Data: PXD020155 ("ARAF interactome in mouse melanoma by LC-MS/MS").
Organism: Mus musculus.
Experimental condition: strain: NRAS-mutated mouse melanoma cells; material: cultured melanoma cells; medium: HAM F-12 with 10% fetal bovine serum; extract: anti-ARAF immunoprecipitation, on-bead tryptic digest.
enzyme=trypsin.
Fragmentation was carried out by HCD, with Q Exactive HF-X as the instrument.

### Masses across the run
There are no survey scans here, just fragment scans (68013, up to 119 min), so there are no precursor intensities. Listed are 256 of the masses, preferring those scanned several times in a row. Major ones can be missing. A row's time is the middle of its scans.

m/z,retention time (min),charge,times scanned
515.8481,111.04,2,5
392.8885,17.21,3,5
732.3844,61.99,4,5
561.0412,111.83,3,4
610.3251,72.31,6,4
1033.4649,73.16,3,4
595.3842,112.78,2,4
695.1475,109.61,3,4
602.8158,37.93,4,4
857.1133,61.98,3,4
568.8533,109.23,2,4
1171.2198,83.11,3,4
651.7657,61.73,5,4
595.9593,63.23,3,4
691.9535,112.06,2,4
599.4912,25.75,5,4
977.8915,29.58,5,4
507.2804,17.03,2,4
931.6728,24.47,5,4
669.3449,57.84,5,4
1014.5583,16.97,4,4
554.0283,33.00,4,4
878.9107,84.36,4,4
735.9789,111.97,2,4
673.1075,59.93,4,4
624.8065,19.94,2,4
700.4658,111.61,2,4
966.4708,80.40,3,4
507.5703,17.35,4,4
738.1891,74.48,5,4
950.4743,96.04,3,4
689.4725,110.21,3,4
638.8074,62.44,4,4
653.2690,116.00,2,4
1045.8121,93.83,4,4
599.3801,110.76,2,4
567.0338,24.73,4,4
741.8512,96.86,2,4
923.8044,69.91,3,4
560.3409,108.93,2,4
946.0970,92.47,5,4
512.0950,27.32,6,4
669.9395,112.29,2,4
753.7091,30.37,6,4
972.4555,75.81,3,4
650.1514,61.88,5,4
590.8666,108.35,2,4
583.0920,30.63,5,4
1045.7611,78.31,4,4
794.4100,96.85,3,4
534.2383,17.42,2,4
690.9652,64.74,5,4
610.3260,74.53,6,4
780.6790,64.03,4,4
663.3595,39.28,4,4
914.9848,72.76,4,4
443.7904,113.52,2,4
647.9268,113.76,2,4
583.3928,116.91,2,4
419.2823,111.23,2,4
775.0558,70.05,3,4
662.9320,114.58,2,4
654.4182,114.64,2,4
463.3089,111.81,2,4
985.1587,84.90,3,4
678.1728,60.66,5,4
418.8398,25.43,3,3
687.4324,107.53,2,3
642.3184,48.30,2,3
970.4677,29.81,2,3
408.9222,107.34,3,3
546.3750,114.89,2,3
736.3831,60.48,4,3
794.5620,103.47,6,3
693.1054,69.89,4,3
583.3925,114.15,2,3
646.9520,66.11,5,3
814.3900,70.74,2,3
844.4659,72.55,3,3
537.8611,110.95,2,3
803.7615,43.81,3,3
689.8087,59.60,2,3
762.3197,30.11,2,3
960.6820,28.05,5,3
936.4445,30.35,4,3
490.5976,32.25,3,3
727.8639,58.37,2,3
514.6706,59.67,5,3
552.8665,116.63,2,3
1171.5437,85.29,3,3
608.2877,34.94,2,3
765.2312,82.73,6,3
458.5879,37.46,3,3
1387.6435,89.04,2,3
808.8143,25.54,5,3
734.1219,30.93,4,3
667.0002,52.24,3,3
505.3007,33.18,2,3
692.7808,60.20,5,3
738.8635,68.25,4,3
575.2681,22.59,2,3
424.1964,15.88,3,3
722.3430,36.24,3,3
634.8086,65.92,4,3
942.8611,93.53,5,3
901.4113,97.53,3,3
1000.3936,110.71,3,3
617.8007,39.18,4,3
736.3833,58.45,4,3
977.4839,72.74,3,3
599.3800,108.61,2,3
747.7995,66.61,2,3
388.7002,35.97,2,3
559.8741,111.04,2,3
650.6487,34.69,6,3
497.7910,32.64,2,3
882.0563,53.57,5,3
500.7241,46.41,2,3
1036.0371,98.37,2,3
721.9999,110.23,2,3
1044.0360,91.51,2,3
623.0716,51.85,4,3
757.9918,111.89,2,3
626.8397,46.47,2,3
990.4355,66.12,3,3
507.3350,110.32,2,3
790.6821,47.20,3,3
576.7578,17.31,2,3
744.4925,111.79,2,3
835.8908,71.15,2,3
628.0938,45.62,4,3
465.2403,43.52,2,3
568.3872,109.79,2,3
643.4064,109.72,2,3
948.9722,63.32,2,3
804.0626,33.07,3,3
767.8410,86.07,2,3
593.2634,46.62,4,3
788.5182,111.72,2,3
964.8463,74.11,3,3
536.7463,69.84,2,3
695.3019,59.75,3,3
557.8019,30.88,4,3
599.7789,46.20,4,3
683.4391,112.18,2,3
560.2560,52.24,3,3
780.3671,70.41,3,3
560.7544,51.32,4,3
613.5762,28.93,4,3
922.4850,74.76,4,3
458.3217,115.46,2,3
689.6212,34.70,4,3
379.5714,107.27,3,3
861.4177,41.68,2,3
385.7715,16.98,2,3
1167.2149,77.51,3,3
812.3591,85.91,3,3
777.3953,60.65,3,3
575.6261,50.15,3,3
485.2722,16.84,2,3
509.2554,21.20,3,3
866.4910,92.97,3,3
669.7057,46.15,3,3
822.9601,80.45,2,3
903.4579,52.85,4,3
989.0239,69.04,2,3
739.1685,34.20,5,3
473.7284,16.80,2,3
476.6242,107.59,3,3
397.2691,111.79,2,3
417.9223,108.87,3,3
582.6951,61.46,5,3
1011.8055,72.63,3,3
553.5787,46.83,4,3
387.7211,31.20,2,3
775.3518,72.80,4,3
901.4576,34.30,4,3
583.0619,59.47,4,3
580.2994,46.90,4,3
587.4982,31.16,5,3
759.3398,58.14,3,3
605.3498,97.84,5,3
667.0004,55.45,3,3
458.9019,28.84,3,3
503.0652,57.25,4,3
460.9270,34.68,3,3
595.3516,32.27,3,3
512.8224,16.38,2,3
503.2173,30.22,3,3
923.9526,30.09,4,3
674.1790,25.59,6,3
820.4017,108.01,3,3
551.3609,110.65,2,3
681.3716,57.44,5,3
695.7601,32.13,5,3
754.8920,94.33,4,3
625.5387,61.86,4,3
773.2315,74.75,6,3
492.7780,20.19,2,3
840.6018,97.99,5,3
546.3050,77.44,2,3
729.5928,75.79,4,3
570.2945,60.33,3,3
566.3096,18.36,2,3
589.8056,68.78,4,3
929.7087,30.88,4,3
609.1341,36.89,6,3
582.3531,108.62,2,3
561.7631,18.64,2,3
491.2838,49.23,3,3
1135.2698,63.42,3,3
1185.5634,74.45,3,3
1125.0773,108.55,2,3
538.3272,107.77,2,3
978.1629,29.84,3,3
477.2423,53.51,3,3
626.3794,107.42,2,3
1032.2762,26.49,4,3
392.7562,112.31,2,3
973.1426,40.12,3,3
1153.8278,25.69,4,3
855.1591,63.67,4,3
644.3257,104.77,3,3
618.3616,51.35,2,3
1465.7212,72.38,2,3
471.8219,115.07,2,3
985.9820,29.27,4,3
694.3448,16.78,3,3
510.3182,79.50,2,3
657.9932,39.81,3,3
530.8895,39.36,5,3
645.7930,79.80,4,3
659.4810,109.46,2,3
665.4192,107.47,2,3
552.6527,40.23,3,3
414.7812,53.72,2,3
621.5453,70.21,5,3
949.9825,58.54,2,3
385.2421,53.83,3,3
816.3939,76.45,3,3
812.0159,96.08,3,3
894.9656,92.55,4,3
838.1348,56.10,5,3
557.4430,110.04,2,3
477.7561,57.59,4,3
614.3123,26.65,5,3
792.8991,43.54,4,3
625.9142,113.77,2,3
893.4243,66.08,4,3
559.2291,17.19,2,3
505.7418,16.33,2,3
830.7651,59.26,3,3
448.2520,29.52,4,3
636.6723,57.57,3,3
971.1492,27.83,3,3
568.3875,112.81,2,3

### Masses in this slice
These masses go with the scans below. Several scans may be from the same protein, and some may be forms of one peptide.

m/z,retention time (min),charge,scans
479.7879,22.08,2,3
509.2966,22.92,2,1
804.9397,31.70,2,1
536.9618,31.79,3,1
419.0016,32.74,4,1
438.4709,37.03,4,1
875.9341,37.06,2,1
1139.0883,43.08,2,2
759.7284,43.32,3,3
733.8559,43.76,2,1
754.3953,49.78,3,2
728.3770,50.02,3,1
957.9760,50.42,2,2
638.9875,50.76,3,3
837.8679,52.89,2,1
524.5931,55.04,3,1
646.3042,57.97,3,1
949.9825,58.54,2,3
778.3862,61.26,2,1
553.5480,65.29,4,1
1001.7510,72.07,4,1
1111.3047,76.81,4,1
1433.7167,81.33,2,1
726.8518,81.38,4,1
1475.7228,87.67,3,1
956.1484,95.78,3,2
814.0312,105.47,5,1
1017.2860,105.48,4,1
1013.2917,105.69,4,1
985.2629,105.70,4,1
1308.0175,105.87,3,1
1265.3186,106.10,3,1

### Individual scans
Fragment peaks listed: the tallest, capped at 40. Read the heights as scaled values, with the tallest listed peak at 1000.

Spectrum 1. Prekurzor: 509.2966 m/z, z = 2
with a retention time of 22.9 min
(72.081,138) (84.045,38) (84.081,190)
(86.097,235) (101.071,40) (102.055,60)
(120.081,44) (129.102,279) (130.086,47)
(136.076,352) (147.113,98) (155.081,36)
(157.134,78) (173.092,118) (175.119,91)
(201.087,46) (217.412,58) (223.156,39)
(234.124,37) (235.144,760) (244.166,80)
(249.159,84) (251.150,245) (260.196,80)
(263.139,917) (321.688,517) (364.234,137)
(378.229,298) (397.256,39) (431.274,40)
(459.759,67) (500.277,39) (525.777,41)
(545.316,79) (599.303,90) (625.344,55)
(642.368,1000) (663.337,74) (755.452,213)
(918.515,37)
Candidate: VYLPNKQR
Certainty: near certain
Protein: Serine/threonine-protein kinase A-Raf (Araf, P04627)
Labelled peaks: 72.081 (Imm-V) | 84.045 (Imm-Q-NH3) | 84.081 (Imm-K-NH3) | 86.097 (Imm-L/I) | 101.071 (Imm-Q) | 136.076 (Imm-Y) | 175.119 (y1) | 235.144 (a2) | 263.139 (b2) | 321.688 (y5++) | 378.229 (y6++) | 431.274 (y3) | 459.759 (y7++) | 545.316 (y4) | 625.344 (y5-NH3) | 642.368 (y5) | 755.452 (y6) | 918.515 (y7)

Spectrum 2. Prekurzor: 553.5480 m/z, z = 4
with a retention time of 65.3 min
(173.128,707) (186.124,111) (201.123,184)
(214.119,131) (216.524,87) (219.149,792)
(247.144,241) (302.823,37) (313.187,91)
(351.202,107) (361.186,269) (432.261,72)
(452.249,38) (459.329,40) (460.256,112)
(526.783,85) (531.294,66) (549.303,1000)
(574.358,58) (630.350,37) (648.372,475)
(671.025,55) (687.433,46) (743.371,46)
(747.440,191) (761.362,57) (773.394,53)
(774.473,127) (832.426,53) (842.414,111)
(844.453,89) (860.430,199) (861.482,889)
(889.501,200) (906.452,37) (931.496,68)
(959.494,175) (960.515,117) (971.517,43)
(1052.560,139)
Candidate: TVVTVREGMSVYDSLDKALK
Certainty: very likely
Protein: Serine/threonine-protein kinase A-Raf (Araf, P04627)
Labelled peaks: 173.128 (a2) | 201.123 (b2) | 459.329 (y4) | 526.783 (y9++) | 574.358 (y5) | 671.025 (y18+++) | 687.433 (y6) | 774.473 (y7) | 889.501 (y8) | 1052.560 (y9)
Probable second peptide in the scan: FVNVVPTFGK [z=2] - 247.144 (b2) | 351.202 (y3) | 361.186 (b3) | 452.249 (y4) | 460.256 (b4) | 549.303 (y5) | 648.372 (y6) | 747.440 (y7) | 861.482 (y8)

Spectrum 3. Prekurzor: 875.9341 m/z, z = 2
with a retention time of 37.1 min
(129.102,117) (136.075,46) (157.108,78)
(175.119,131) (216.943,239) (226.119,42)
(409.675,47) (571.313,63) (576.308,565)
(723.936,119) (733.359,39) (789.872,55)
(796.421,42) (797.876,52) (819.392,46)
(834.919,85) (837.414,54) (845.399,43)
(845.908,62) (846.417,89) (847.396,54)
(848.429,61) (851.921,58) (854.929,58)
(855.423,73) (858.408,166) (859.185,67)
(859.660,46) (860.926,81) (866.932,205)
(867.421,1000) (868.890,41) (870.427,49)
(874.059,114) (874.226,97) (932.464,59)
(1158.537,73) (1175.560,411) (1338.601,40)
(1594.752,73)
Candidate: RQFYHSIQDLSGGSR
Certainty: very likely
Protein: Serine/threonine-protein kinase A-Raf (Araf, P04627)
Labelled peaks: 136.075 (Imm-Y) | 157.108 (y1-H2O) | 175.119 (y1) | 576.308 (y6) | 797.876 (y14++) | 819.392 (b6) | 866.932 (precursor-H2O++) | 867.421 (precursor-NH3++) | 932.464 (b7) | 1158.537 (b9-NH3) | 1175.560 (b9) | 1594.752 (y14)

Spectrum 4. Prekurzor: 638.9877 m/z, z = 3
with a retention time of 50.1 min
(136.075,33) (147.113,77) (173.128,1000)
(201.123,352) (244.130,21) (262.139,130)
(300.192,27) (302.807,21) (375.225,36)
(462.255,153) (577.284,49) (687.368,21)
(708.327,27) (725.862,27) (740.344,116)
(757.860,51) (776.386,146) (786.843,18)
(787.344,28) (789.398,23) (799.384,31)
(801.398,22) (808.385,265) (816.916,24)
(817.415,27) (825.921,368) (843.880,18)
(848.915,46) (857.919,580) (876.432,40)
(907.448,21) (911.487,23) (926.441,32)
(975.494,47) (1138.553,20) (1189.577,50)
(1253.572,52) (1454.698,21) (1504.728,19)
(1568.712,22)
Candidate: TVVTVREGM(ox)SVYDSLDK
Certainty: near certain
Protein: Serine/threonine-protein kinase A-Raf (Araf, P04627)
Labelled peaks: 136.075 (Imm-Y) | 147.113 (y1) | 173.128 (a2) | 201.123 (b2) | 244.130 (y2-H2O) | 262.139 (y2) | 300.192 (b3) | 375.225 (y3) | 462.255 (y4) | 577.284 (y5) | 708.327 (y12++) | 725.862 (y13-CH4SO++) | 740.344 (y6) | 757.860 (y13++) | 776.386 (y14-CH4SO++) | 799.384 (y14-H2O++) | 808.385 (y14++) | 825.921 (y15-CH4SO++) | 848.915 (y15-H2O++) | 857.919 (y15++) | 907.448 (y16++) | 926.441 (y8)

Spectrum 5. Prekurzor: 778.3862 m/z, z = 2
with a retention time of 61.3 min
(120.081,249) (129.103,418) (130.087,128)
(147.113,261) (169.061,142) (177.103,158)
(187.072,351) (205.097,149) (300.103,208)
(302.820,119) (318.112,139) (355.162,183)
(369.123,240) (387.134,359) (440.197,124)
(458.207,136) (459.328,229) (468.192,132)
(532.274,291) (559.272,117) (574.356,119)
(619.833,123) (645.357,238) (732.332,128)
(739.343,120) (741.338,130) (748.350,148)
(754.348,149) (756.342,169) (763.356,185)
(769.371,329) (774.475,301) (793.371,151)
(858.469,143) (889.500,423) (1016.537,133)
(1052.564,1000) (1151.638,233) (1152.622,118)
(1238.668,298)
Against scan 2, the neutral mass is about 655.41 Da lighter. The peaks in common include scan 2's y4, y5, y7, y8 and y9.
Candidate: EGMSVYDSLDKALK
Certainty: near certain
Protein: Serine/threonine-protein kinase A-Raf (Araf, P04627)
Labelled peaks: 129.103 (y1-H2O) | 130.087 (y1-NH3) | 147.113 (y1) | 169.061 (b2-H2O) | 187.072 (b2) | 300.103 (b3-H2O) | 318.112 (b3) | 387.134 (b4-H2O) | 459.328 (y4) | 574.356 (y5) | 619.833 (y11++) | 774.475 (y7) | 889.500 (y8) | 1052.564 (y9) | 1151.638 (y10) | 1238.668 (y11)

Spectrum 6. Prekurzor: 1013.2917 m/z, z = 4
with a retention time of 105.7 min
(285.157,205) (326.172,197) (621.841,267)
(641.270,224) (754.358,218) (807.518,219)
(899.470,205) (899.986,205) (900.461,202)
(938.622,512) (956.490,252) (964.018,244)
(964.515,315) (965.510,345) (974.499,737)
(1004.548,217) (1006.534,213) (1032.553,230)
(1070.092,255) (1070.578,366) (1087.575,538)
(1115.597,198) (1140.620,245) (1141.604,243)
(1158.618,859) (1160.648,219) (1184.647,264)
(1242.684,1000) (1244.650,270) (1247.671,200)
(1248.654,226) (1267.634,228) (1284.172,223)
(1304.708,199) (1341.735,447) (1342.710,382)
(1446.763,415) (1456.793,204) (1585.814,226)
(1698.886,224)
Candidate: KTVTAWDTAIAPLDGEELIVEVLEDVPLTMHNFVRK
Certainty: very likely
Protein: Serine/threonine-protein kinase A-Raf (Araf, P04627)
Labelled peaks: 326.172 (int PLD) | 621.841 (y10++) | 899.470 (y15++) | 956.490 (b18++) | 964.018 (y16++) | 964.515 (y16++ isotope) | 974.499 (b9) | 1004.548 (y17-H2O++) | 1032.553 (y8) | 1070.092 (y18++) | 1087.575 (b10) | 1140.620 (b11-H2O) | 1141.604 (b11-NH3) | 1158.618 (b11) | 1242.684 (y10) | 1284.172 (y22++) | 1341.735 (y11) | 1446.763 (y25++) | 1456.793 (y12) | 1585.814 (y13) | 1698.886 (y14)

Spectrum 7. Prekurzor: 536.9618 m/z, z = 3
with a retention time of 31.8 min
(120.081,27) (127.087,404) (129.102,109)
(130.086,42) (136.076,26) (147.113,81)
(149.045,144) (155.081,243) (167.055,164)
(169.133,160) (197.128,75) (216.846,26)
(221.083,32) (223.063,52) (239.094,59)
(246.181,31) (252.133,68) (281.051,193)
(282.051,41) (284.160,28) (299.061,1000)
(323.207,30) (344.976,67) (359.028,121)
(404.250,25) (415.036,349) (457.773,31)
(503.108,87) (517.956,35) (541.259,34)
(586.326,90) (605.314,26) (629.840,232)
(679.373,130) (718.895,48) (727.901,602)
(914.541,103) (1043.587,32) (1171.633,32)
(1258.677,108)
Candidate: GPPVSGAEPSRAVGTVK
Certainty: near certain
Protein: Serine/threonine-protein kinase A-Raf (Araf, P04627)
Labelled peaks: 127.087 (a2) | 129.102 (y1-H2O) | 130.086 (y1-NH3) | 147.113 (y1) | 155.081 (b2) | 169.133 (int PV-CO) | 197.128 (int PV) | 246.181 (y2) | 252.133 (b3) | 284.160 (int PVS) | 404.250 (y4) | 457.773 (y9++) | 517.956 (y16+++) | 541.259 (int PVSGAE) | 586.326 (y12++) | 629.840 (y13++) | 679.373 (y14++) | 718.895 (y15-H2O++) | 727.901 (y15++) | 914.541 (y9) | 1043.587 (y10) | 1171.633 (y12) | 1258.677 (y13)

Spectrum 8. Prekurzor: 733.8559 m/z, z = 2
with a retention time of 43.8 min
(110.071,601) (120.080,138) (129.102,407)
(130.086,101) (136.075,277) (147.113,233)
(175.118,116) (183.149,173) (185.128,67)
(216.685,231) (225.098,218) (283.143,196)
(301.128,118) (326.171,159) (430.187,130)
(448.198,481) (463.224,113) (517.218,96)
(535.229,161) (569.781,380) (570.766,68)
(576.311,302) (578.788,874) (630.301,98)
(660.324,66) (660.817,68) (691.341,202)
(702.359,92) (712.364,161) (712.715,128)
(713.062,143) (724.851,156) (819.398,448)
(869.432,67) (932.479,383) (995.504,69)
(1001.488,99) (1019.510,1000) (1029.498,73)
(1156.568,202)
Against scan 3, this peptide measures about 284.16 Da lighter. Recurring here: that scan's y1 and y6. Shifted by that mass: scan 3's b6 to 535.229 (b4 here).
Candidate: FYHSIQDLSGGSR
Certainty: near certain
Protein: Serine/threonine-protein kinase A-Raf (Araf, P04627)
Labelled peaks: 110.071 (Imm-H) | 120.080 (Imm-F) | 136.075 (Imm-Y) | 175.118 (y1) | 225.098 (int HS) | 283.143 (a2) | 301.128 (int YH) | 430.187 (b3-H2O) | 448.198 (b3) | 463.224 (y5) | 517.218 (b4-H2O) | 535.229 (b4) | 569.781 (y11-H2O++) | 576.311 (y6) | 578.788 (y11++) | 630.301 (b5-H2O) | 660.324 (y12++) | 691.341 (y7) | 724.851 (precursor-H2O++) | 819.398 (y8) | 932.479 (y9) | 1001.488 (y10-H2O) | 1019.510 (y10) | 1156.568 (y11)

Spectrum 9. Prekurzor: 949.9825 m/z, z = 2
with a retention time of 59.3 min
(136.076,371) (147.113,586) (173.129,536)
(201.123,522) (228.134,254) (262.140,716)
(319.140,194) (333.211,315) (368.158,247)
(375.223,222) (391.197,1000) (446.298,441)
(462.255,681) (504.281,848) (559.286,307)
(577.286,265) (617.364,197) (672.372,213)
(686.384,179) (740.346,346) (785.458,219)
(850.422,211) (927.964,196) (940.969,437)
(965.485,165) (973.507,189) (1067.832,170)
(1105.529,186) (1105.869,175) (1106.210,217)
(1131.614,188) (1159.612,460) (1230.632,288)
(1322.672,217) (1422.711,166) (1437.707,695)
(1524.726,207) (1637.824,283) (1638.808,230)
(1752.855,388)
Relative to scan 4, the neutral mass is about 15.99 Da lighter. Recurring here: scan 4's b2, y1, y2, y3, y4, y5 and y6.
Candidate: TVVTVREGMSVYDSLDK
Certainty: near certain
Protein: Serine/threonine-protein kinase A-Raf (Araf, P04627)
Labelled peaks: 136.076 (Imm-Y) | 147.113 (y1) | 173.129 (a2) | 201.123 (b2) | 262.140 (y2) | 375.223 (y3) | 462.255 (y4) | 577.286 (y5) | 740.346 (y6) | 785.458 (b7) | 940.969 (precursor-H2O++) | 973.507 (b9) | 1131.614 (a11) | 1159.612 (b11) | 1322.672 (b12) | 1437.707 (b13) | 1524.726 (b14) | 1637.824 (b15) | 1752.855 (b16)

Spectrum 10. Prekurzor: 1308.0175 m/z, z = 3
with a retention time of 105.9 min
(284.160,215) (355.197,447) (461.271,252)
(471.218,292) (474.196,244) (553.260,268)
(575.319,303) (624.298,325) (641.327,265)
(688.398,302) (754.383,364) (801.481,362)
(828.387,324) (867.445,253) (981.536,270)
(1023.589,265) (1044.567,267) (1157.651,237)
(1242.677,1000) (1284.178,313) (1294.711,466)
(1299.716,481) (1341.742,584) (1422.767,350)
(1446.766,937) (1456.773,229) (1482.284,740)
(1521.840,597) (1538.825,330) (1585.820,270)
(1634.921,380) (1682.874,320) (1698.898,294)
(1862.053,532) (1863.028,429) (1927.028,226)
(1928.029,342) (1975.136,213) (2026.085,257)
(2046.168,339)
Relative to scan 6, this peptide measures about 128.11 Da lighter. Shared peaks include scan 6's y10, y11, y12, y13, y14, y22++ and y25++.
Candidate: TVTAWDTAIAPLDGEELIVEVLEDVPLTMHNFVRK
Certainty: very likely
Protein: Serine/threonine-protein kinase A-Raf (Araf, P04627)
Labelled peaks: 284.160 (b3-H2O) | 355.197 (b4-H2O) | 474.196 (int TAWD) | 828.387 (b8-H2O) | 1242.677 (y10) | 1284.178 (y22++) | 1341.742 (y11) | 1446.766 (y25++) | 1456.773 (y12) | 1482.284 (y26++) | 1538.825 (y27++) | 1585.820 (y13) | 1698.898 (y14) | 1927.028 (y16) | 1928.029 (y16 isotope) | 2026.085 (y17)
Probable second peptide in the scan: GADNLVAINLIVQHIQDILNGGLSK [z=2] - 461.271 (y5) | 471.218 (b5) | 575.319 (y6) | 641.327 (b7) | 688.398 (y7) | 801.481 (y8) | 981.536 (b10) | 1044.567 (y10) | 1157.651 (y11) | 1294.711 (y12) | 1422.767 (y13) | 1521.840 (y14) | 1634.921 (y15) | 1862.053 (y17) | 1975.136 (y18) | 2046.168 (y19)

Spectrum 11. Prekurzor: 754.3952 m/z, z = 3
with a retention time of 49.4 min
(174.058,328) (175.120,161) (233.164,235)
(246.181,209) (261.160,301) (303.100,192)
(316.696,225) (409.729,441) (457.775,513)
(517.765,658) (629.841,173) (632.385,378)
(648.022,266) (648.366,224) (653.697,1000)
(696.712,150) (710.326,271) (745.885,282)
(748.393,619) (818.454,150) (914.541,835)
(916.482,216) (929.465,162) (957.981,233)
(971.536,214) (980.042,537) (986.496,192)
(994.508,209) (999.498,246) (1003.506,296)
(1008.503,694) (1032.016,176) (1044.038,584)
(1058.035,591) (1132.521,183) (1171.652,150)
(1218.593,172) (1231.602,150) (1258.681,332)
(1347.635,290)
Compared with scan 7, the neutral mass is about 652.30 Da heavier. Shared peaks include that scan's y2, y9, y9++, y12, y13 and y13++.
Candidate: (ac)-MEPPRGPPVSGAEPSRAVGTVK
Certainty: near certain
Protein: Serine/threonine-protein kinase A-Raf (Araf, P04627)
Labelled peaks: 174.058 (b1) | 246.181 (y2) | 303.100 (b2) | 457.775 (y9++) | 629.841 (y13++) | 653.697 (y20+++) | 696.712 (y21+++) | 710.326 (b6) | 748.393 (precursor-H2O+++) | 914.541 (y9) | 929.465 (b18++) | 957.981 (b19++) | 971.536 (y20-NH3++) | 980.042 (y20++) | 999.498 (b20-H2O++) | 1003.506 (b9) | 1008.503 (b20++) | 1058.035 (b21++) | 1171.652 (y12) | 1218.593 (b12) | 1258.681 (y13) | 1347.635 (b13)

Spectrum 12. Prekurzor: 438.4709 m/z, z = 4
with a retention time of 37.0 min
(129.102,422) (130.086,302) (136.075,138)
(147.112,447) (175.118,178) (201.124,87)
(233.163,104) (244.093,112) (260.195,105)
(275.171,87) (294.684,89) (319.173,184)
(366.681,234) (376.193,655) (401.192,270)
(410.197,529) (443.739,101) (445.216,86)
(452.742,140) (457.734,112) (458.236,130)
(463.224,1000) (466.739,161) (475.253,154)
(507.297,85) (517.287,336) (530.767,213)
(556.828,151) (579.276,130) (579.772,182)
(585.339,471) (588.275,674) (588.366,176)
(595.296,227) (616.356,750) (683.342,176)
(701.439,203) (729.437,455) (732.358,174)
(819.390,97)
Against scan 8, the neutral mass is about 284.16 Da heavier. Shared peaks include that scan's y1 and y5. Moved by the same mass: that scan's b3 to 732.358 (b5 here), b4 to 819.390 (b6 here).
Candidate: RQFYHSIQDLSGGSR
Certainty: near certain
Protein: Serine/threonine-protein kinase A-Raf (Araf, P04627)
Labelled peaks: 136.075 (Imm-Y) | 175.118 (y1) | 201.124 (int SI) | 244.093 (int QD) | 319.173 (y3) | 366.681 (b5++) | 376.193 (y4) | 401.192 (b6-H2O++) | 410.197 (b6++) | 445.216 (y5-H2O) | 457.734 (b7-H2O++) | 458.236 (b7-H2O++ isotope) | 463.224 (y5) | 466.739 (b7++) | 530.767 (b8++) | 579.276 (b9-H2O++) | 579.772 (b9-NH3++) | 588.275 (b9++) | 595.296 (b4) | 732.358 (b5) | 819.390 (b6)

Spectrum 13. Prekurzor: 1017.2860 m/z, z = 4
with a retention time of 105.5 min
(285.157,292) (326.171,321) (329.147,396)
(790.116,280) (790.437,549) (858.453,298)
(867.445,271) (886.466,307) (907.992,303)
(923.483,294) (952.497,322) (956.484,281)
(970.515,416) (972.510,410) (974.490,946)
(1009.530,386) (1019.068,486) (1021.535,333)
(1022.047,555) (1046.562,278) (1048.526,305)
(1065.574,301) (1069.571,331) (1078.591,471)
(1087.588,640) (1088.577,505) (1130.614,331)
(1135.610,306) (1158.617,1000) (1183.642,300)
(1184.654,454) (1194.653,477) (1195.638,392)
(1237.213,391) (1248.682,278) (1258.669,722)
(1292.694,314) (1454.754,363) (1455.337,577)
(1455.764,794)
Relative to scan 6, this peptide measures about 15.98 Da heavier. The peaks in common include that scan's b9, b11 and b18++. Shifted by that mass, divided by the ion's charge: that scan's y8 to 1048.526, y10 to 1258.669, y25++ to 1454.754.
Candidate: KTVTAWDTAIAPLDGEELIVEVLEDVPLTM(ox)HNFVRK
Certainty: toss-up
Protein: Serine/threonine-protein kinase A-Raf (Araf, P04627), if the peptide is right
Labelled peaks: 326.171 (int PLD) | 956.484 (b18++) | 974.490 (b9) | 1021.535 (y17++) | 1048.526 (y8) | 1069.571 (b10-H2O) | 1130.614 (a11) | 1158.617 (b11) | 1258.669 (y10) | 1454.754 (y25++)

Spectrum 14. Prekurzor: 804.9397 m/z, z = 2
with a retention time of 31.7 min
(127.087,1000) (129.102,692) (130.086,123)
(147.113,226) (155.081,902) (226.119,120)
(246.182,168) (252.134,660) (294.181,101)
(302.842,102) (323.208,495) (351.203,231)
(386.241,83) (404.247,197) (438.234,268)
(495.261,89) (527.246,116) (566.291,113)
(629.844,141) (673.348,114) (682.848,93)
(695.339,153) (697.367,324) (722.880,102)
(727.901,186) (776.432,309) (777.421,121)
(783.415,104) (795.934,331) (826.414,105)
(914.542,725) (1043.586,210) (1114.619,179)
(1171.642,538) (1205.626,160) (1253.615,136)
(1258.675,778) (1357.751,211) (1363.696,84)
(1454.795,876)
The same neutral mass as scan 7, at another charge and at about the same time. Shared peaks include that scan's y2, y4, y9, y10, y12, y13, y13++ and y15++.
Candidate: GPPVSGAEPSRAVGTVK
Certainty: near certain
Protein: Serine/threonine-protein kinase A-Raf (Araf, P04627)
Labelled peaks: 127.087 (a2) | 129.102 (y1-H2O) | 130.086 (y1-NH3) | 147.113 (y1) | 155.081 (b2) | 246.182 (y2) | 252.134 (b3) | 294.181 (int PPV) | 323.208 (a4) | 351.203 (b4) | 386.241 (y4-H2O) | 404.247 (y4) | 438.234 (b5) | 495.261 (b6) | 566.291 (b7) | 629.844 (y13++) | 673.348 (b15-H2O++) | 695.339 (b8) | 722.880 (b16-H2O++) | 727.901 (y15++) | 776.432 (y16++) | 795.934 (precursor-H2O++) | 914.542 (y9) | 1043.586 (y10) | 1114.619 (y11) | 1171.642 (y12) | 1205.626 (b13) | 1258.675 (y13) | 1357.751 (y14) | 1363.696 (b15) | 1454.795 (y15)

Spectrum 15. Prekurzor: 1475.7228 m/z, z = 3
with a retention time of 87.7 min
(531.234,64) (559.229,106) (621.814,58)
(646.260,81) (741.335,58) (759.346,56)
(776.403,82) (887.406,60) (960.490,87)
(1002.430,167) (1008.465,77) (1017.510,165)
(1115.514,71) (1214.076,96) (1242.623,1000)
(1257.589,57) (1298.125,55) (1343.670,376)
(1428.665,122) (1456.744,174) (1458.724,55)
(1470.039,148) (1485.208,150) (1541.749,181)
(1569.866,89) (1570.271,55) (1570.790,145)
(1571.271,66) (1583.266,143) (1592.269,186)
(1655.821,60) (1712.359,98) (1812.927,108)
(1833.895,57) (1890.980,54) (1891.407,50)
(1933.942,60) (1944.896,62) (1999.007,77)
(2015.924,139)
Candidate: (pyro)-QFYHSIQDLSGGSRQQEAPSNLSVNELLTPQGPSPFTQQR
Certainty: very likely
Protein: Serine/threonine-protein kinase A-Raf (Araf, P04627)
Labelled peaks: 531.234 (a4) | 559.229 (b4) | 621.814 (y11++) | 646.260 (b5) | 741.335 (b6-H2O) | 759.346 (b6) | 776.403 (y6) | 887.406 (b7) | 960.490 (y8) | 1002.430 (b8) | 1008.465 (b18++) | 1017.510 (y9) | 1115.514 (b9) | 1214.076 (b22++) | 1242.623 (y11) | 1257.589 (b23++) | 1298.125 (b24-H2O++) | 1343.670 (y12) | 1428.665 (b26++) | 1456.744 (y13) | 1470.039 (precursor-NH3+++) | 1485.208 (b27++) | 1541.749 (b28++) | 1583.266 (b29-H2O++) | 1592.269 (b29++) | 1655.821 (y31++) | 1712.359 (y32++) | 1812.927 (y16) | 1833.895 (y34++) | 1933.942 (y36++) | 1944.896 (b17) | 1999.007 (y18) | 2015.924 (b18)

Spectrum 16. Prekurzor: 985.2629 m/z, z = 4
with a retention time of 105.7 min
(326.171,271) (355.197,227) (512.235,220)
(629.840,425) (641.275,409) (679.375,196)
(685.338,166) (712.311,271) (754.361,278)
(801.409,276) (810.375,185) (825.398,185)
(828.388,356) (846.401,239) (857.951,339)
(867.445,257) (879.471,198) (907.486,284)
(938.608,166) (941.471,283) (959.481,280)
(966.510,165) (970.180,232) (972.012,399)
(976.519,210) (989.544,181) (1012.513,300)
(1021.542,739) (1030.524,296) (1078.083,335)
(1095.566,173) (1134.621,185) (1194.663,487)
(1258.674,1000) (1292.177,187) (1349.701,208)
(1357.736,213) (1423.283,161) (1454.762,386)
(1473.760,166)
Relative to scan 10, this peptide measures about 15.99 Da heavier. Moved by the same mass, divided by the ion's charge: scan 10's y10 to 1258.674, y11 to 1357.736, y22++ to 1292.177, y25++ to 1454.762.
Candidate: TVTAWDTAIAPLDGEELIVEVLEDVPLTM(ox)HNFVRK
Certainty: very likely
Protein: Serine/threonine-protein kinase A-Raf (Araf, P04627)
Labelled peaks: 326.171 (int PLD) | 355.197 (b4-H2O) | 512.235 (int PLDGE) | 629.840 (y10++) | 641.275 (int PLDGEE) | 679.375 (y11++) | 801.409 (y13++) | 828.388 (b8-H2O) | 846.401 (b8) | 857.951 (y14++) | 907.486 (y15++) | 941.471 (b9-H2O) | 959.481 (b9) | 970.180 (y25+++) | 972.012 (y16++) | 989.544 (y17-CH4SO++) | 1012.513 (b10-H2O) | 1021.542 (y17++) | 1030.524 (b10) | 1078.083 (y18++) | 1134.621 (y19++) | 1258.674 (y10) | 1292.177 (y22++) | 1349.701 (y23++) | 1357.736 (y11) | 1454.762 (y25++)

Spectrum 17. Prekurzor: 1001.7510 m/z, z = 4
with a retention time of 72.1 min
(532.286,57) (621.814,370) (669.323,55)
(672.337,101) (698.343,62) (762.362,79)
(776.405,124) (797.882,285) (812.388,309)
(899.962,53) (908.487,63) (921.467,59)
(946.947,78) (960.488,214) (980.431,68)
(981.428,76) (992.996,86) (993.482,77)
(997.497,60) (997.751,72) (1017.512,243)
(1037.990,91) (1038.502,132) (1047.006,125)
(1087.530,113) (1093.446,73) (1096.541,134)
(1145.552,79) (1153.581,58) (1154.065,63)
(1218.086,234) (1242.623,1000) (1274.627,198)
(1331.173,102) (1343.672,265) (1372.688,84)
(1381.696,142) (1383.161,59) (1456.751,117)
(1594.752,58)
Relative to scan 15, this peptide measures about 421.17 Da lighter. Recurring here: scan 15's y6, y8, y9, y11, y11++, y12 and y13. Moved by the same mass, divided by the ion's charge: scan 15's b18 to 1594.752 (b15 here), b18++ to 797.882 (b15++ here), b23++ to 1047.006 (b20++ here), b26++ to 1218.086 (b23++ here), b27++ to 1274.627 (b24++ here).
Candidate: HSIQDLSGGSRQQEAPSNLSVNELLTPQGPSPFTQQR
Certainty: very likely
Protein: Serine/threonine-protein kinase A-Raf (Araf, P04627)
Labelled peaks: 532.286 (y4) | 621.814 (y11++) | 669.323 (b19+++) | 672.337 (y12++) | 698.343 (b20+++) | 762.362 (b14++) | 776.405 (y6) | 797.882 (b15++) | 812.388 (b23+++) | 921.467 (b26+++) | 946.947 (b18++) | 960.488 (y8) | 997.497 (precursor-NH3++++) | 997.751 (precursor-NH3++++ isotope) | 1017.512 (y9) | 1037.990 (b20-H2O++) | 1038.502 (b20-NH3++) | 1047.006 (b20++) | 1087.530 (b21-H2O++) | 1096.541 (b21++) | 1145.552 (y10) | 1153.581 (b22++) | 1218.086 (b23++) | 1242.623 (y11) | 1274.627 (b24++) | 1331.173 (b25++) | 1343.672 (y12) | 1372.688 (b26-H2O++) | 1381.696 (b26++) | 1456.751 (y13) | 1594.752 (b15)

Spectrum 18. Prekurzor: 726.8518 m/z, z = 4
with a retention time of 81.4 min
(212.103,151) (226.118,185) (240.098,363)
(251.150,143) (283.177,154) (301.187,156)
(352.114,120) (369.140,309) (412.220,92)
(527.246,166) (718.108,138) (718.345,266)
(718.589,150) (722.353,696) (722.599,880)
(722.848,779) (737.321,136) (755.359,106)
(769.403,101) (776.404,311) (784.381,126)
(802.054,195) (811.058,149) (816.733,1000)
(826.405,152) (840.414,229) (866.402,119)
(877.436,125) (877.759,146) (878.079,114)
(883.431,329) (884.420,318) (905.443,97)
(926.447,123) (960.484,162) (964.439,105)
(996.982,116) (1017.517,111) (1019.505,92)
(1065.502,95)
Candidate: QQEAPSNLSVNELLTPQGPSPFTQQR + a potassium ion in place of a proton (+37.956 Da) (site open)
Certainty: toss-up
Protein: Serine/threonine-protein kinase A-Raf (Araf, P04627), if the peptide is right
Labelled peaks: 240.098 (b2-NH3) | 369.140 (b3-NH3) | 412.220 (int PSNL) | 722.353 (precursor-H2O++++) | 722.599 (precursor-NH3++++) | 722.848 (precursor-NH3++++ isotope) | 737.321 (b7-H2O) | 776.404 (y6) | 960.484 (y8) | 1017.517 (y9)

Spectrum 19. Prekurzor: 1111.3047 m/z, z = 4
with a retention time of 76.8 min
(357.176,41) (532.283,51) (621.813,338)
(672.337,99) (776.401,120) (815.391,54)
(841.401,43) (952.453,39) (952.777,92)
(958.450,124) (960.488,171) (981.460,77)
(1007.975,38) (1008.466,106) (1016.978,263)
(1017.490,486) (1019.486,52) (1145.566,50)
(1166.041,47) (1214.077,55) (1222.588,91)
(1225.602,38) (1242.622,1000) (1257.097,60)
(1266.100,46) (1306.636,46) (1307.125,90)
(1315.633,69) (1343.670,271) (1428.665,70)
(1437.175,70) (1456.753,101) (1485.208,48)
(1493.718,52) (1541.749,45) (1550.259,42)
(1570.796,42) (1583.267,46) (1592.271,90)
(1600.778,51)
Against scan 15, this peptide measures about 17.04 Da heavier. The peaks in common include that scan's y6, y8, y11, y11++, y12 and y13. Moved by the same mass, divided by the ion's charge: scan 15's b18++ to 1016.978, b22++ to 1222.588, b23++ to 1266.100, b26++ to 1437.175, b27++ to 1493.718.
Candidate: QFYHSIQDLSGGSRQQEAPSNLSVNELLTPQGPSPFTQQR
Certainty: very likely
Protein: Serine/threonine-protein kinase A-Raf (Araf, P04627)
Labelled peaks: 357.176 (int IQD) | 532.283 (y4) | 621.813 (y11++) | 672.337 (y12++) | 776.401 (y6) | 815.391 (b22+++) | 958.450 (b26+++) | 960.488 (y8) | 981.460 (b17++) | 1007.975 (b18-H2O++) | 1008.466 (b18-NH3++) | 1016.978 (b18++) | 1145.566 (y10) | 1166.041 (b21++) | 1214.077 (b22-NH3++) | 1222.588 (b22++) | 1225.602 (y11-NH3) | 1242.622 (y11) | 1257.097 (b23-H2O++) | 1266.100 (b23++) | 1306.636 (b24-H2O++) | 1307.125 (b24-NH3++) | 1315.633 (b24++) | 1343.670 (y12) | 1428.665 (b26-NH3++) | 1437.175 (b26++) | 1456.753 (y13) | 1485.208 (b27-NH3++) | 1493.718 (b27++) | 1541.749 (b28-NH3++) | 1550.259 (b28++) | 1592.271 (b29-NH3++) | 1600.778 (b29++)

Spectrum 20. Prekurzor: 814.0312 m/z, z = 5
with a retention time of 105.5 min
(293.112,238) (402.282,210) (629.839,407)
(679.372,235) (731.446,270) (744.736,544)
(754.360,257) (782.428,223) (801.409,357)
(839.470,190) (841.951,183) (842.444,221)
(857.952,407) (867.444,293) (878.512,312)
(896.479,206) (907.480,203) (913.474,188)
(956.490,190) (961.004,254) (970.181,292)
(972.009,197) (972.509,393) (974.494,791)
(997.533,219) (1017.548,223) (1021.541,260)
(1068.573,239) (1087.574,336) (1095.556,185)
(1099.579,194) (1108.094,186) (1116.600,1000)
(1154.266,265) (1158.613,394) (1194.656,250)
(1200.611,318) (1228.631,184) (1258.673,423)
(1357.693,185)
Relative to scan 6, this peptide measures about 15.98 Da heavier. Shared peaks include scan 6's b9, b10, b11 and b18++. Shifted by that mass, divided by the ion's charge: that scan's y10 to 1258.673, y10++ to 629.839, y15++ to 907.480, y16++ to 972.009.
Candidate: KTVTAWDTAIAPLDGEELIVEVLEDVPLTM(ox)HNFVRK
Certainty: very likely
Protein: Serine/threonine-protein kinase A-Raf (Araf, P04627)
Labelled peaks: 402.282 (y3) | 629.839 (y10++) | 679.372 (y11++) | 801.409 (y13++) | 857.952 (y14++) | 907.480 (y15++) | 956.490 (b18++) | 970.181 (y25+++) | 972.009 (y16++) | 972.509 (y16++ isotope) | 974.494 (b9) | 1021.541 (y17++) | 1087.574 (b10) | 1158.613 (b11) | 1258.673 (y10)

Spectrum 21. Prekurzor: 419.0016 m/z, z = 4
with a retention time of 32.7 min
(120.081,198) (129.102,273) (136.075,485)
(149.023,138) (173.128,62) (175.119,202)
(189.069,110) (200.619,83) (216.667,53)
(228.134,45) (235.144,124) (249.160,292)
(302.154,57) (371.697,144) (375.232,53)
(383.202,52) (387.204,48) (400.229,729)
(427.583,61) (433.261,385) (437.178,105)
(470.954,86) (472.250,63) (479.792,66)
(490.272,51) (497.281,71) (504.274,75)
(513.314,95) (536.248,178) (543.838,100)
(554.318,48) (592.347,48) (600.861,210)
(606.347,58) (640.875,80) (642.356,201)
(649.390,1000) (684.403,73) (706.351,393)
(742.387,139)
Candidate: VYLPNKQRTVVTVR
Certainty: near certain
Protein: Serine/threonine-protein kinase A-Raf (Araf, P04627)
Labelled peaks: 136.075 (Imm-Y) | 175.119 (y1) | 235.144 (a2) | 375.232 (y3) | 433.261 (y11+++) | 470.954 (y12+++) | 479.792 (y8++) | 543.838 (y9++) | 592.347 (y10-NH3++) | 600.861 (y10++) | 640.875 (b11-H2O++) | 649.390 (y11++)
Probable second peptide in the scan: MGLVM(ox)DR [z=2] - 189.069 (b2) | 302.154 (b3) | 437.178 (y3) | 536.248 (y4) | 706.351 (y6)

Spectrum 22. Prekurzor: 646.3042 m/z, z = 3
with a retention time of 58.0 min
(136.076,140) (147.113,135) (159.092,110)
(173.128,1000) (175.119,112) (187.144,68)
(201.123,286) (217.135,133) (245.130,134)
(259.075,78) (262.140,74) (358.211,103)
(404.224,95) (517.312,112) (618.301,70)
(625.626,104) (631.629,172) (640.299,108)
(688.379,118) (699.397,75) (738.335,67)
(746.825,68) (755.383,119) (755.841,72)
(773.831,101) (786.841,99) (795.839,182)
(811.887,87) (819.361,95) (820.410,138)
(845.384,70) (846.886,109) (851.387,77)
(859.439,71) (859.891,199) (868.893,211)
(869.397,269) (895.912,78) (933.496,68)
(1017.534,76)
Candidate: TVVTVREGMSVYDSLDK with a calcium ion in place of two protons (+37.947 Da); the site is not settled
Certainty: toss-up
Protein: Serine/threonine-protein kinase A-Raf (Araf, P04627), if the peptide is right
Labelled peaks: 136.076 (Imm-Y) | 147.113 (y1) | 173.128 (a2) | 201.123 (b2) | 262.140 (y2) | 640.299 (precursor-H2O+++) | 738.335 (b13++) | 819.361 (y14++) | 859.891 (y15-H2O++) | 868.893 (y15++) | 869.397 (y15++ isotope) | 895.912 (b16++)

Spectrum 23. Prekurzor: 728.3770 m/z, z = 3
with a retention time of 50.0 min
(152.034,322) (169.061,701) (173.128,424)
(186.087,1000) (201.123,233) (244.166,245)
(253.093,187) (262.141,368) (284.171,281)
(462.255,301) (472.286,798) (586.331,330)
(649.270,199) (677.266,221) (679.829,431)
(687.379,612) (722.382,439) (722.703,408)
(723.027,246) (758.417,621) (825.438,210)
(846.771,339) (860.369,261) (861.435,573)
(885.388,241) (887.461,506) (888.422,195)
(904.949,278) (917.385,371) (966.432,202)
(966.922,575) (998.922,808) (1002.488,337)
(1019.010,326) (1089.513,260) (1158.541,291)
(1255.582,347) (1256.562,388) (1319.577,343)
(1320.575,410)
Candidate: QRTVVTVREGMSVYDSLDK
Certainty: very likely
Protein: Serine/threonine-protein kinase A-Raf (Araf, P04627)
Labelled peaks: 262.141 (y2) | 284.171 (b5-NH3++) | 462.255 (y4) | 722.382 (b13++) | 722.703 (precursor-NH3+++) | 861.435 (b15++) | 904.949 (b16++) | 1019.010 (b18++)

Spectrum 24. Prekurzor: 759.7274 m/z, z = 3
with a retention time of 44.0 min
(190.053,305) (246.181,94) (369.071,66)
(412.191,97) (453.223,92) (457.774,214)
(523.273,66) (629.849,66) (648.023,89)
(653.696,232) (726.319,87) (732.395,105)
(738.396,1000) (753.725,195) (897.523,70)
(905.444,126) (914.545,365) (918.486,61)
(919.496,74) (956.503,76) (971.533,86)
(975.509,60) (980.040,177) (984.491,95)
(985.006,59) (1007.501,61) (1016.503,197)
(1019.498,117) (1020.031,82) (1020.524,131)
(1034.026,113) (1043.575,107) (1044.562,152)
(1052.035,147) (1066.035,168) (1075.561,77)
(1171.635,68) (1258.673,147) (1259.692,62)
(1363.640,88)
Compared with scan 11, this peptide measures about 16.00 Da heavier. The peaks in common include scan 11's y2, y9, y9++, y12, y13, y13++, y20++ and y20+++. Shifted by that mass, divided by the ion's charge: scan 11's b1 to 190.053, b6 to 726.319, b9 to 1019.498, b13 to 1363.640, b20++ to 1016.503.
Candidate: (ac)-M(ox)EPPRGPPVSGAEPSRAVGTVK
Certainty: very likely
Protein: Serine/threonine-protein kinase A-Raf (Araf, P04627)
Labelled peaks: 190.053 (b1) | 246.181 (y2) | 412.191 (b7++) | 457.774 (y9++) | 629.849 (y13++) | 653.696 (y20+++) | 726.319 (b6) | 738.396 (precursor-CH4SO+++) | 753.725 (precursor-H2O+++) | 897.523 (y9-NH3) | 914.545 (y9) | 971.533 (y20-NH3++) | 980.040 (y20++) | 1007.501 (b20-H2O++) | 1016.503 (b20++) | 1019.498 (b9) | 1043.575 (y10) | 1044.562 (y21++) | 1066.035 (b21++) | 1171.635 (y12) | 1258.673 (y13) | 1363.640 (b13)

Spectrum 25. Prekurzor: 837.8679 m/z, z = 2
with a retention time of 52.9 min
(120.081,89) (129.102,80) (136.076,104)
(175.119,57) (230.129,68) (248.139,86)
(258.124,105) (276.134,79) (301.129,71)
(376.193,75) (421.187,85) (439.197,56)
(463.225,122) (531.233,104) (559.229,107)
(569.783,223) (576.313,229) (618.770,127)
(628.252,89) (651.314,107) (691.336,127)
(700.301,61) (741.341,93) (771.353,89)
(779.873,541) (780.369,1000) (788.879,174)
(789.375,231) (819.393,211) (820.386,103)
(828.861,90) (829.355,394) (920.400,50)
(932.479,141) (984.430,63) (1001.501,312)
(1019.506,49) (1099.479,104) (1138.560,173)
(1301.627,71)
Compared with scan 12, the neutral mass is about 76.13 Da lighter. Shared peaks include that scan's y1, y4 and y5.
Candidate: QFYHS(ph)IQDLSGGSR
Certainty: near certain
Protein: Serine/threonine-protein kinase A-Raf (Araf, P04627)
Labelled peaks: 120.081 (Imm-F) | 136.076 (Imm-Y) | 175.119 (y1) | 248.139 (a2) | 258.124 (b2-H2O) | 276.134 (b2) | 301.129 (int YH) | 376.193 (y4) | 421.187 (b3-H2O) | 439.197 (b3) | 463.225 (y5) | 559.229 (b4-NH3) | 569.783 (y11-H3PO4++) | 576.313 (y6) | 618.770 (y11++) | 651.314 (y12-H3PO4++) | 691.336 (y7) | 700.301 (y12++) | 788.879 (precursor-H3PO4++) | 789.375 (precursor-H3PO4++ isotope) | 819.393 (y8) | 828.861 (precursor-H2O++) | 829.355 (precursor-NH3++) | 932.479 (y9) | 1001.501 (y10-H3PO4) | 1099.479 (y10) | 1138.560 (y11-H3PO4) | 1301.627 (y12-H3PO4)

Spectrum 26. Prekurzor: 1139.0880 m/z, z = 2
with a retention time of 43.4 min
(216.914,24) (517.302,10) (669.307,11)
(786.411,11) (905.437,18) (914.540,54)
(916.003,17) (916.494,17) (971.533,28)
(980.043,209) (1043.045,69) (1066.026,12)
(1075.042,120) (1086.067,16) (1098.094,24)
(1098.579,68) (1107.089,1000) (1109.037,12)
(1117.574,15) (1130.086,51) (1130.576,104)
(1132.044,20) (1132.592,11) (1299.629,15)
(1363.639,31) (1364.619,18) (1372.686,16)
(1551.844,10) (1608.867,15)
Same neutral mass as scan 24, at another charge. The peaks in common include scan 24's b13, b21++, y9 and y20++.
Candidate: (ac)-M(ox)EPPRGPPVSGAEPSRAVGTVK
Certainty: toss-up
Protein: Serine/threonine-protein kinase A-Raf (Araf, P04627), if the peptide is right
Labelled peaks: 669.307 (b5) | 914.540 (y9) | 971.533 (y20-NH3++) | 980.043 (y20++) | 1066.026 (b21++) | 1107.089 (precursor-CH4SO++) | 1130.086 (precursor-H2O++) | 1130.576 (precursor-NH3++) | 1299.629 (b13-CH4SO) | 1363.639 (b13) | 1551.844 (y16) | 1608.867 (y17)

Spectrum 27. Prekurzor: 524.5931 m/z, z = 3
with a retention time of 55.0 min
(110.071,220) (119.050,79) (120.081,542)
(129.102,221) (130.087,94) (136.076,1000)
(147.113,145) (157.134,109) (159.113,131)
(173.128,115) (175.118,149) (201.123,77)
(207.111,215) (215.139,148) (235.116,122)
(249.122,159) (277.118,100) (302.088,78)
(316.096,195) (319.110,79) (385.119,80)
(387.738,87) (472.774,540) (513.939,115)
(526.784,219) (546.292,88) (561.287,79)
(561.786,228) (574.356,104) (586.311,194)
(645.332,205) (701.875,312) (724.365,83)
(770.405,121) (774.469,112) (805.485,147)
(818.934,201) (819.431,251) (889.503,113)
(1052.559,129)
Compared with scan 5, this peptide measures about 16.00 Da heavier. The peaks in common include scan 5's y1, y5, y7, y8 and y9.
Candidate: EGM(ox)SVYDSLDKALK
Certainty: very likely
Protein: Serine/threonine-protein kinase A-Raf (Araf, P04627)
Labelled peaks: 129.102 (y1-H2O) | 130.087 (y1-NH3) | 136.076 (Imm-Y) | 147.113 (y1) | 316.096 (b3-H2O) | 387.738 (y7++) | 526.784 (y9++) | 574.356 (y5) | 774.469 (y7) | 889.503 (y8) | 1052.559 (y9)

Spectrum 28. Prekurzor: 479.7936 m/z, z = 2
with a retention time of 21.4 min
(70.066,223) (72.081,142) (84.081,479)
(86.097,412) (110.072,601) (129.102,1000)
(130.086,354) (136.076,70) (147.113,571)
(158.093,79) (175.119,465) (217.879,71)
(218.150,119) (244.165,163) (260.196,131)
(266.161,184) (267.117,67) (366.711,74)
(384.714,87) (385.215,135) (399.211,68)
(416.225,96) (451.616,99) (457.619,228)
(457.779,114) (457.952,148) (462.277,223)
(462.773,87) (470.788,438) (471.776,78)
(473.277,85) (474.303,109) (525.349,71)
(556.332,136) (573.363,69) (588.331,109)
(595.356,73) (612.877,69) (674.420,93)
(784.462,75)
Candidate: QRTVVTVR
Certainty: near certain
Protein: Serine/threonine-protein kinase A-Raf (Araf, P04627)
Labelled peaks: 72.081 (Imm-V) | 158.093 (y1-NH3) | 175.119 (y1) | 470.788 (precursor-H2O++) | 474.303 (y4) | 674.420 (y6) | 784.462 (b7)

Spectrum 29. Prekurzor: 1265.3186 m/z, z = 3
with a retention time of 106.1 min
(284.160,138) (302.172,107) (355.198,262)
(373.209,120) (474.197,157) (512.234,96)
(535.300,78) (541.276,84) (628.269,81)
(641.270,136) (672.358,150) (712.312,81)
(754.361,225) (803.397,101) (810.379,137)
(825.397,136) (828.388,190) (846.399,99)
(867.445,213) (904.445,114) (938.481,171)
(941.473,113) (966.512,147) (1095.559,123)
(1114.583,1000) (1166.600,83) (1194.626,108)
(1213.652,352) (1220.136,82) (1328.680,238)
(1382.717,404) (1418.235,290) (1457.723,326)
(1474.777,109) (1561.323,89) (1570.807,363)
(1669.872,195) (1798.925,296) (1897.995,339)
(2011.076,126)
Compared with scan 10, the neutral mass is about 128.10 Da lighter. Moved by the same mass: scan 10's y10 to 1114.583 (y9 here), y11 to 1213.652 (y10 here), y12 to 1328.680 (y11 here), y13 to 1457.723 (y12 here), y14 to 1570.807 (y13 here).
Candidate: TVTAWDTAIAPLDGEELIVEVLEDVPLTMHNFVR
Certainty: near certain
Protein: Serine/threonine-protein kinase A-Raf (Araf, P04627)
Labelled peaks: 284.160 (b3-H2O) | 302.172 (b3) | 355.198 (b4-H2O) | 373.209 (b4) | 474.197 (int TAWD) | 512.234 (int PLDGE) | 535.300 (y4) | 541.276 (b5-H2O) | 672.358 (y5) | 803.397 (y6) | 828.388 (b8-H2O) | 846.399 (b8) | 904.445 (y7) | 941.473 (b9-H2O) | 1114.583 (y9) | 1213.652 (y10) | 1220.136 (y21++) | 1328.680 (y11) | 1382.717 (y24++) | 1418.235 (y25++) | 1457.723 (y12) | 1474.777 (y26++) | 1570.807 (y13) | 1669.872 (y14) | 1798.925 (y15) | 1897.995 (y16) | 2011.076 (y17)

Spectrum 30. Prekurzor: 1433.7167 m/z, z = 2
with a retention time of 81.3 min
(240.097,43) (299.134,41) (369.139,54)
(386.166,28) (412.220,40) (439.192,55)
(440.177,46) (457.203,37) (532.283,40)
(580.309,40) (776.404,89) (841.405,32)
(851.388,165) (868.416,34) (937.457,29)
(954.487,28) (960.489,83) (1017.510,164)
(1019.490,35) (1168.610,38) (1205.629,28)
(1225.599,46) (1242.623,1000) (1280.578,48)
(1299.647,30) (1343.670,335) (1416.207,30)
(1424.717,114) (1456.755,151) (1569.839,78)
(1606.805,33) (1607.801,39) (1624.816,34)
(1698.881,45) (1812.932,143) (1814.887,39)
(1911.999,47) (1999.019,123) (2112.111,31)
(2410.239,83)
Compared with scan 17, this peptide measures about 1137.56 Da lighter. Shared peaks include scan 17's y4, y6, y8, y9, y11, y12 and y13. Shifted by that mass: that scan's b15 to 457.203 (b4 here).
Candidate: QQEAPSNLSVNELLTPQGPSPFTQQR
Certainty: near certain
Protein: Serine/threonine-protein kinase A-Raf (Araf, P04627)
Labelled peaks: 240.097 (b2-NH3) | 299.134 (int PSN) | 369.139 (b3-NH3) | 386.166 (b3) | 412.220 (int PSNL) | 439.192 (b4-H2O) | 440.177 (b4-NH3) | 457.203 (b4) | 532.283 (y4) | 776.404 (y6) | 851.388 (b8-NH3) | 868.416 (b8) | 960.489 (y8) | 1017.510 (y9) | 1205.629 (y22++) | 1225.599 (y11-NH3) | 1242.623 (y11) | 1280.578 (b12-NH3) | 1343.670 (y12) | 1424.717 (precursor-H2O++) | 1456.755 (y13) | 1569.839 (y14) | 1606.805 (b15-H2O) | 1607.801 (b15-NH3) | 1624.816 (b15) | 1698.881 (y15) | 1812.932 (y16) | 1911.999 (y17) | 1999.019 (y18) | 2112.111 (y19) | 2410.239 (y22)

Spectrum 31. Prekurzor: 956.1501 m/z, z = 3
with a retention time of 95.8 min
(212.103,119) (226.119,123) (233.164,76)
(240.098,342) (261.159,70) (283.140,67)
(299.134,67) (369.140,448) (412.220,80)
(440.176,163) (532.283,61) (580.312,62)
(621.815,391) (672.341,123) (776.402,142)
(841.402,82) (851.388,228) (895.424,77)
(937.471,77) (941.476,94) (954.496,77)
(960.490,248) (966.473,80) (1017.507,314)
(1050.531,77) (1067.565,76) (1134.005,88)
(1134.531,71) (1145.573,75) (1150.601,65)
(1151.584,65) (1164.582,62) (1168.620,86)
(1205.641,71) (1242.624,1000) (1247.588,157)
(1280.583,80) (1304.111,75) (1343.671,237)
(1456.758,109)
The same neutral mass as scan 30, in a different charge state, but 14 min later. The peaks in common include scan 30's y4, y6, y8, y9, y11, y12 and y13.
Candidate: QQEAPSNLSVNELLTPQGPSPFTQQR
Certainty: very likely
Protein: Serine/threonine-protein kinase A-Raf (Araf, P04627)
Labelled peaks: 226.119 (int PQ) | 240.098 (b2-NH3) | 283.140 (int PQG) | 299.134 (int PSN) | 369.140 (b3-NH3) | 412.220 (int PSNL) | 440.176 (b4-NH3) | 532.283 (y4) | 621.815 (y11++) | 672.341 (y12++) | 776.402 (y6) | 851.388 (b8-NH3) | 960.490 (y8) | 1017.507 (y9) | 1145.573 (y10) | 1242.624 (y11) | 1280.583 (b12-NH3) | 1343.671 (y12) | 1456.758 (y13)

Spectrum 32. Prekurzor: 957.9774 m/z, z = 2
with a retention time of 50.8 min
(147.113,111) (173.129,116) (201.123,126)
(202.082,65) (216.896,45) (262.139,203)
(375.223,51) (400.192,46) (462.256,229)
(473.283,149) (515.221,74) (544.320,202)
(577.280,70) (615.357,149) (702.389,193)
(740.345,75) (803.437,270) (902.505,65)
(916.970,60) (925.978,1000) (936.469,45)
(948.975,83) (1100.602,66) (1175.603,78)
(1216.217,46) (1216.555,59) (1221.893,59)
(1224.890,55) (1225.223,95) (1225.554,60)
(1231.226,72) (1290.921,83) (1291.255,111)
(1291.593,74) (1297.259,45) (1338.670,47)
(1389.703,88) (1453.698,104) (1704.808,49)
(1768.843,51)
Same neutral mass as scan 4, in a different charge state. Recurring here: that scan's b2, y1, y2, y3, y4, y5 and y6.
Candidate: TVVTVREGM(ox)SVYDSLDK
Certainty: very likely
Protein: Serine/threonine-protein kinase A-Raf (Araf, P04627)
Labelled peaks: 147.113 (y1) | 173.129 (a2) | 201.123 (b2) | 262.139 (y2) | 375.223 (y3) | 462.256 (y4) | 577.280 (y5) | 740.345 (y6) | 925.978 (precursor-CH4SO++) | 948.975 (precursor-H2O++) | 1175.603 (b11) | 1338.670 (b12) | 1389.703 (b13-CH4SO) | 1453.698 (b13) | 1768.843 (b16)

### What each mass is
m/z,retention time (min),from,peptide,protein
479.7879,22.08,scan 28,QRTVVTVR,Araf
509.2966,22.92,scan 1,VYLPNKQR,Araf
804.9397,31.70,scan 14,GPPVSGAEPSRAVGTVK,Araf
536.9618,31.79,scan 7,GPPVSGAEPSRAVGTVK,Araf
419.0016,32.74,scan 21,VYLPNKQRTVVTVR,Araf
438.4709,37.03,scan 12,RQFYHSIQDLSGGSR,Araf
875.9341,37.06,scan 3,RQFYHSIQDLSGGSR,Araf
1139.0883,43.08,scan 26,(ac)-M(ox)EPPRGPPVSGAEPSRAVGTVK (uncertain),"Araf, if the peptide is right"
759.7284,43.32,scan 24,(ac)-M(ox)EPPRGPPVSGAEPSRAVGTVK,Araf
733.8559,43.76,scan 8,FYHSIQDLSGGSR,Araf
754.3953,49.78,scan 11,(ac)-MEPPRGPPVSGAEPSRAVGTVK,Araf
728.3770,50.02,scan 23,QRTVVTVREGMSVYDSLDK,Araf
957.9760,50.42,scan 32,TVVTVREGM(ox)SVYDSLDK,Araf
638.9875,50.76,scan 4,TVVTVREGM(ox)SVYDSLDK,Araf
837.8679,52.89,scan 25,QFYHS(ph)IQDLSGGSR,Araf
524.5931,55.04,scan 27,EGM(ox)SVYDSLDKALK,Araf
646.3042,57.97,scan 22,"TVVTVREGMSVYDSLDK and a calcium ion in place of two protons (+37.947 Da), position not fixed by the fragments (only a guess)","Araf, if the peptide is right"
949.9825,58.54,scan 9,TVVTVREGMSVYDSLDK,Araf
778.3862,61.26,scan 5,EGMSVYDSLDKALK,Araf
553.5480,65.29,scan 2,TVVTVREGMSVYDSLDKALK,Araf
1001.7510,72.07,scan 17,HSIQDLSGGSRQQEAPSNLSVNELLTPQGPSPFTQQR,Araf
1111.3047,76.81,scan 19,QFYHSIQDLSGGSRQQEAPSNLSVNELLTPQGPSPFTQQR,Araf
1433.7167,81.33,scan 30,QQEAPSNLSVNELLTPQGPSPFTQQR,Araf
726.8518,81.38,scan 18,QQEAPSNLSVNELLTPQGPSPFTQQR with a potassium ion in place of a proton (+37.956 Da) (unlocalised) (only a guess),"Araf, if the peptide is right"
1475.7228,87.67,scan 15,(pyro)-QFYHSIQDLSGGSRQQEAPSNLSVNELLTPQGPSPFTQQR,Araf
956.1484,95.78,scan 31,QQEAPSNLSVNELLTPQGPSPFTQQR,Araf
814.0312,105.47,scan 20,KTVTAWDTAIAPLDGEELIVEVLEDVPLTM(ox)HNFVRK,Araf
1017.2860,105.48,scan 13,KTVTAWDTAIAPLDGEELIVEVLEDVPLTM(ox)HNFVRK (uncertain),"Araf, if the peptide is right"
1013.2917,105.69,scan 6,KTVTAWDTAIAPLDGEELIVEVLEDVPLTMHNFVRK,Araf
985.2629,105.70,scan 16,TVTAWDTAIAPLDGEELIVEVLEDVPLTM(ox)HNFVRK,Araf
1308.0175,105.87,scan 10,TVTAWDTAIAPLDGEELIVEVLEDVPLTMHNFVRK,Araf
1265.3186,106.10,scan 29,TVTAWDTAIAPLDGEELIVEVLEDVPLTMHNFVR,Araf

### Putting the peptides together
- Scans 1, 2, 3, 4, 5, 6, 7, 8, 9, 10, 11, 12, 14, 15, 16, 17, 19, 20, 21, 23, 24, 25, 27, 28, 29, 30, 31 and 32: 18 peptides of Serine/threonine-protein kinase A-Raf (Araf, P04627). These scans cover residues 1-50, 69-104 and 152-192 of its 604 residues. Scans 13, 18, 22 and 26 may belong here too.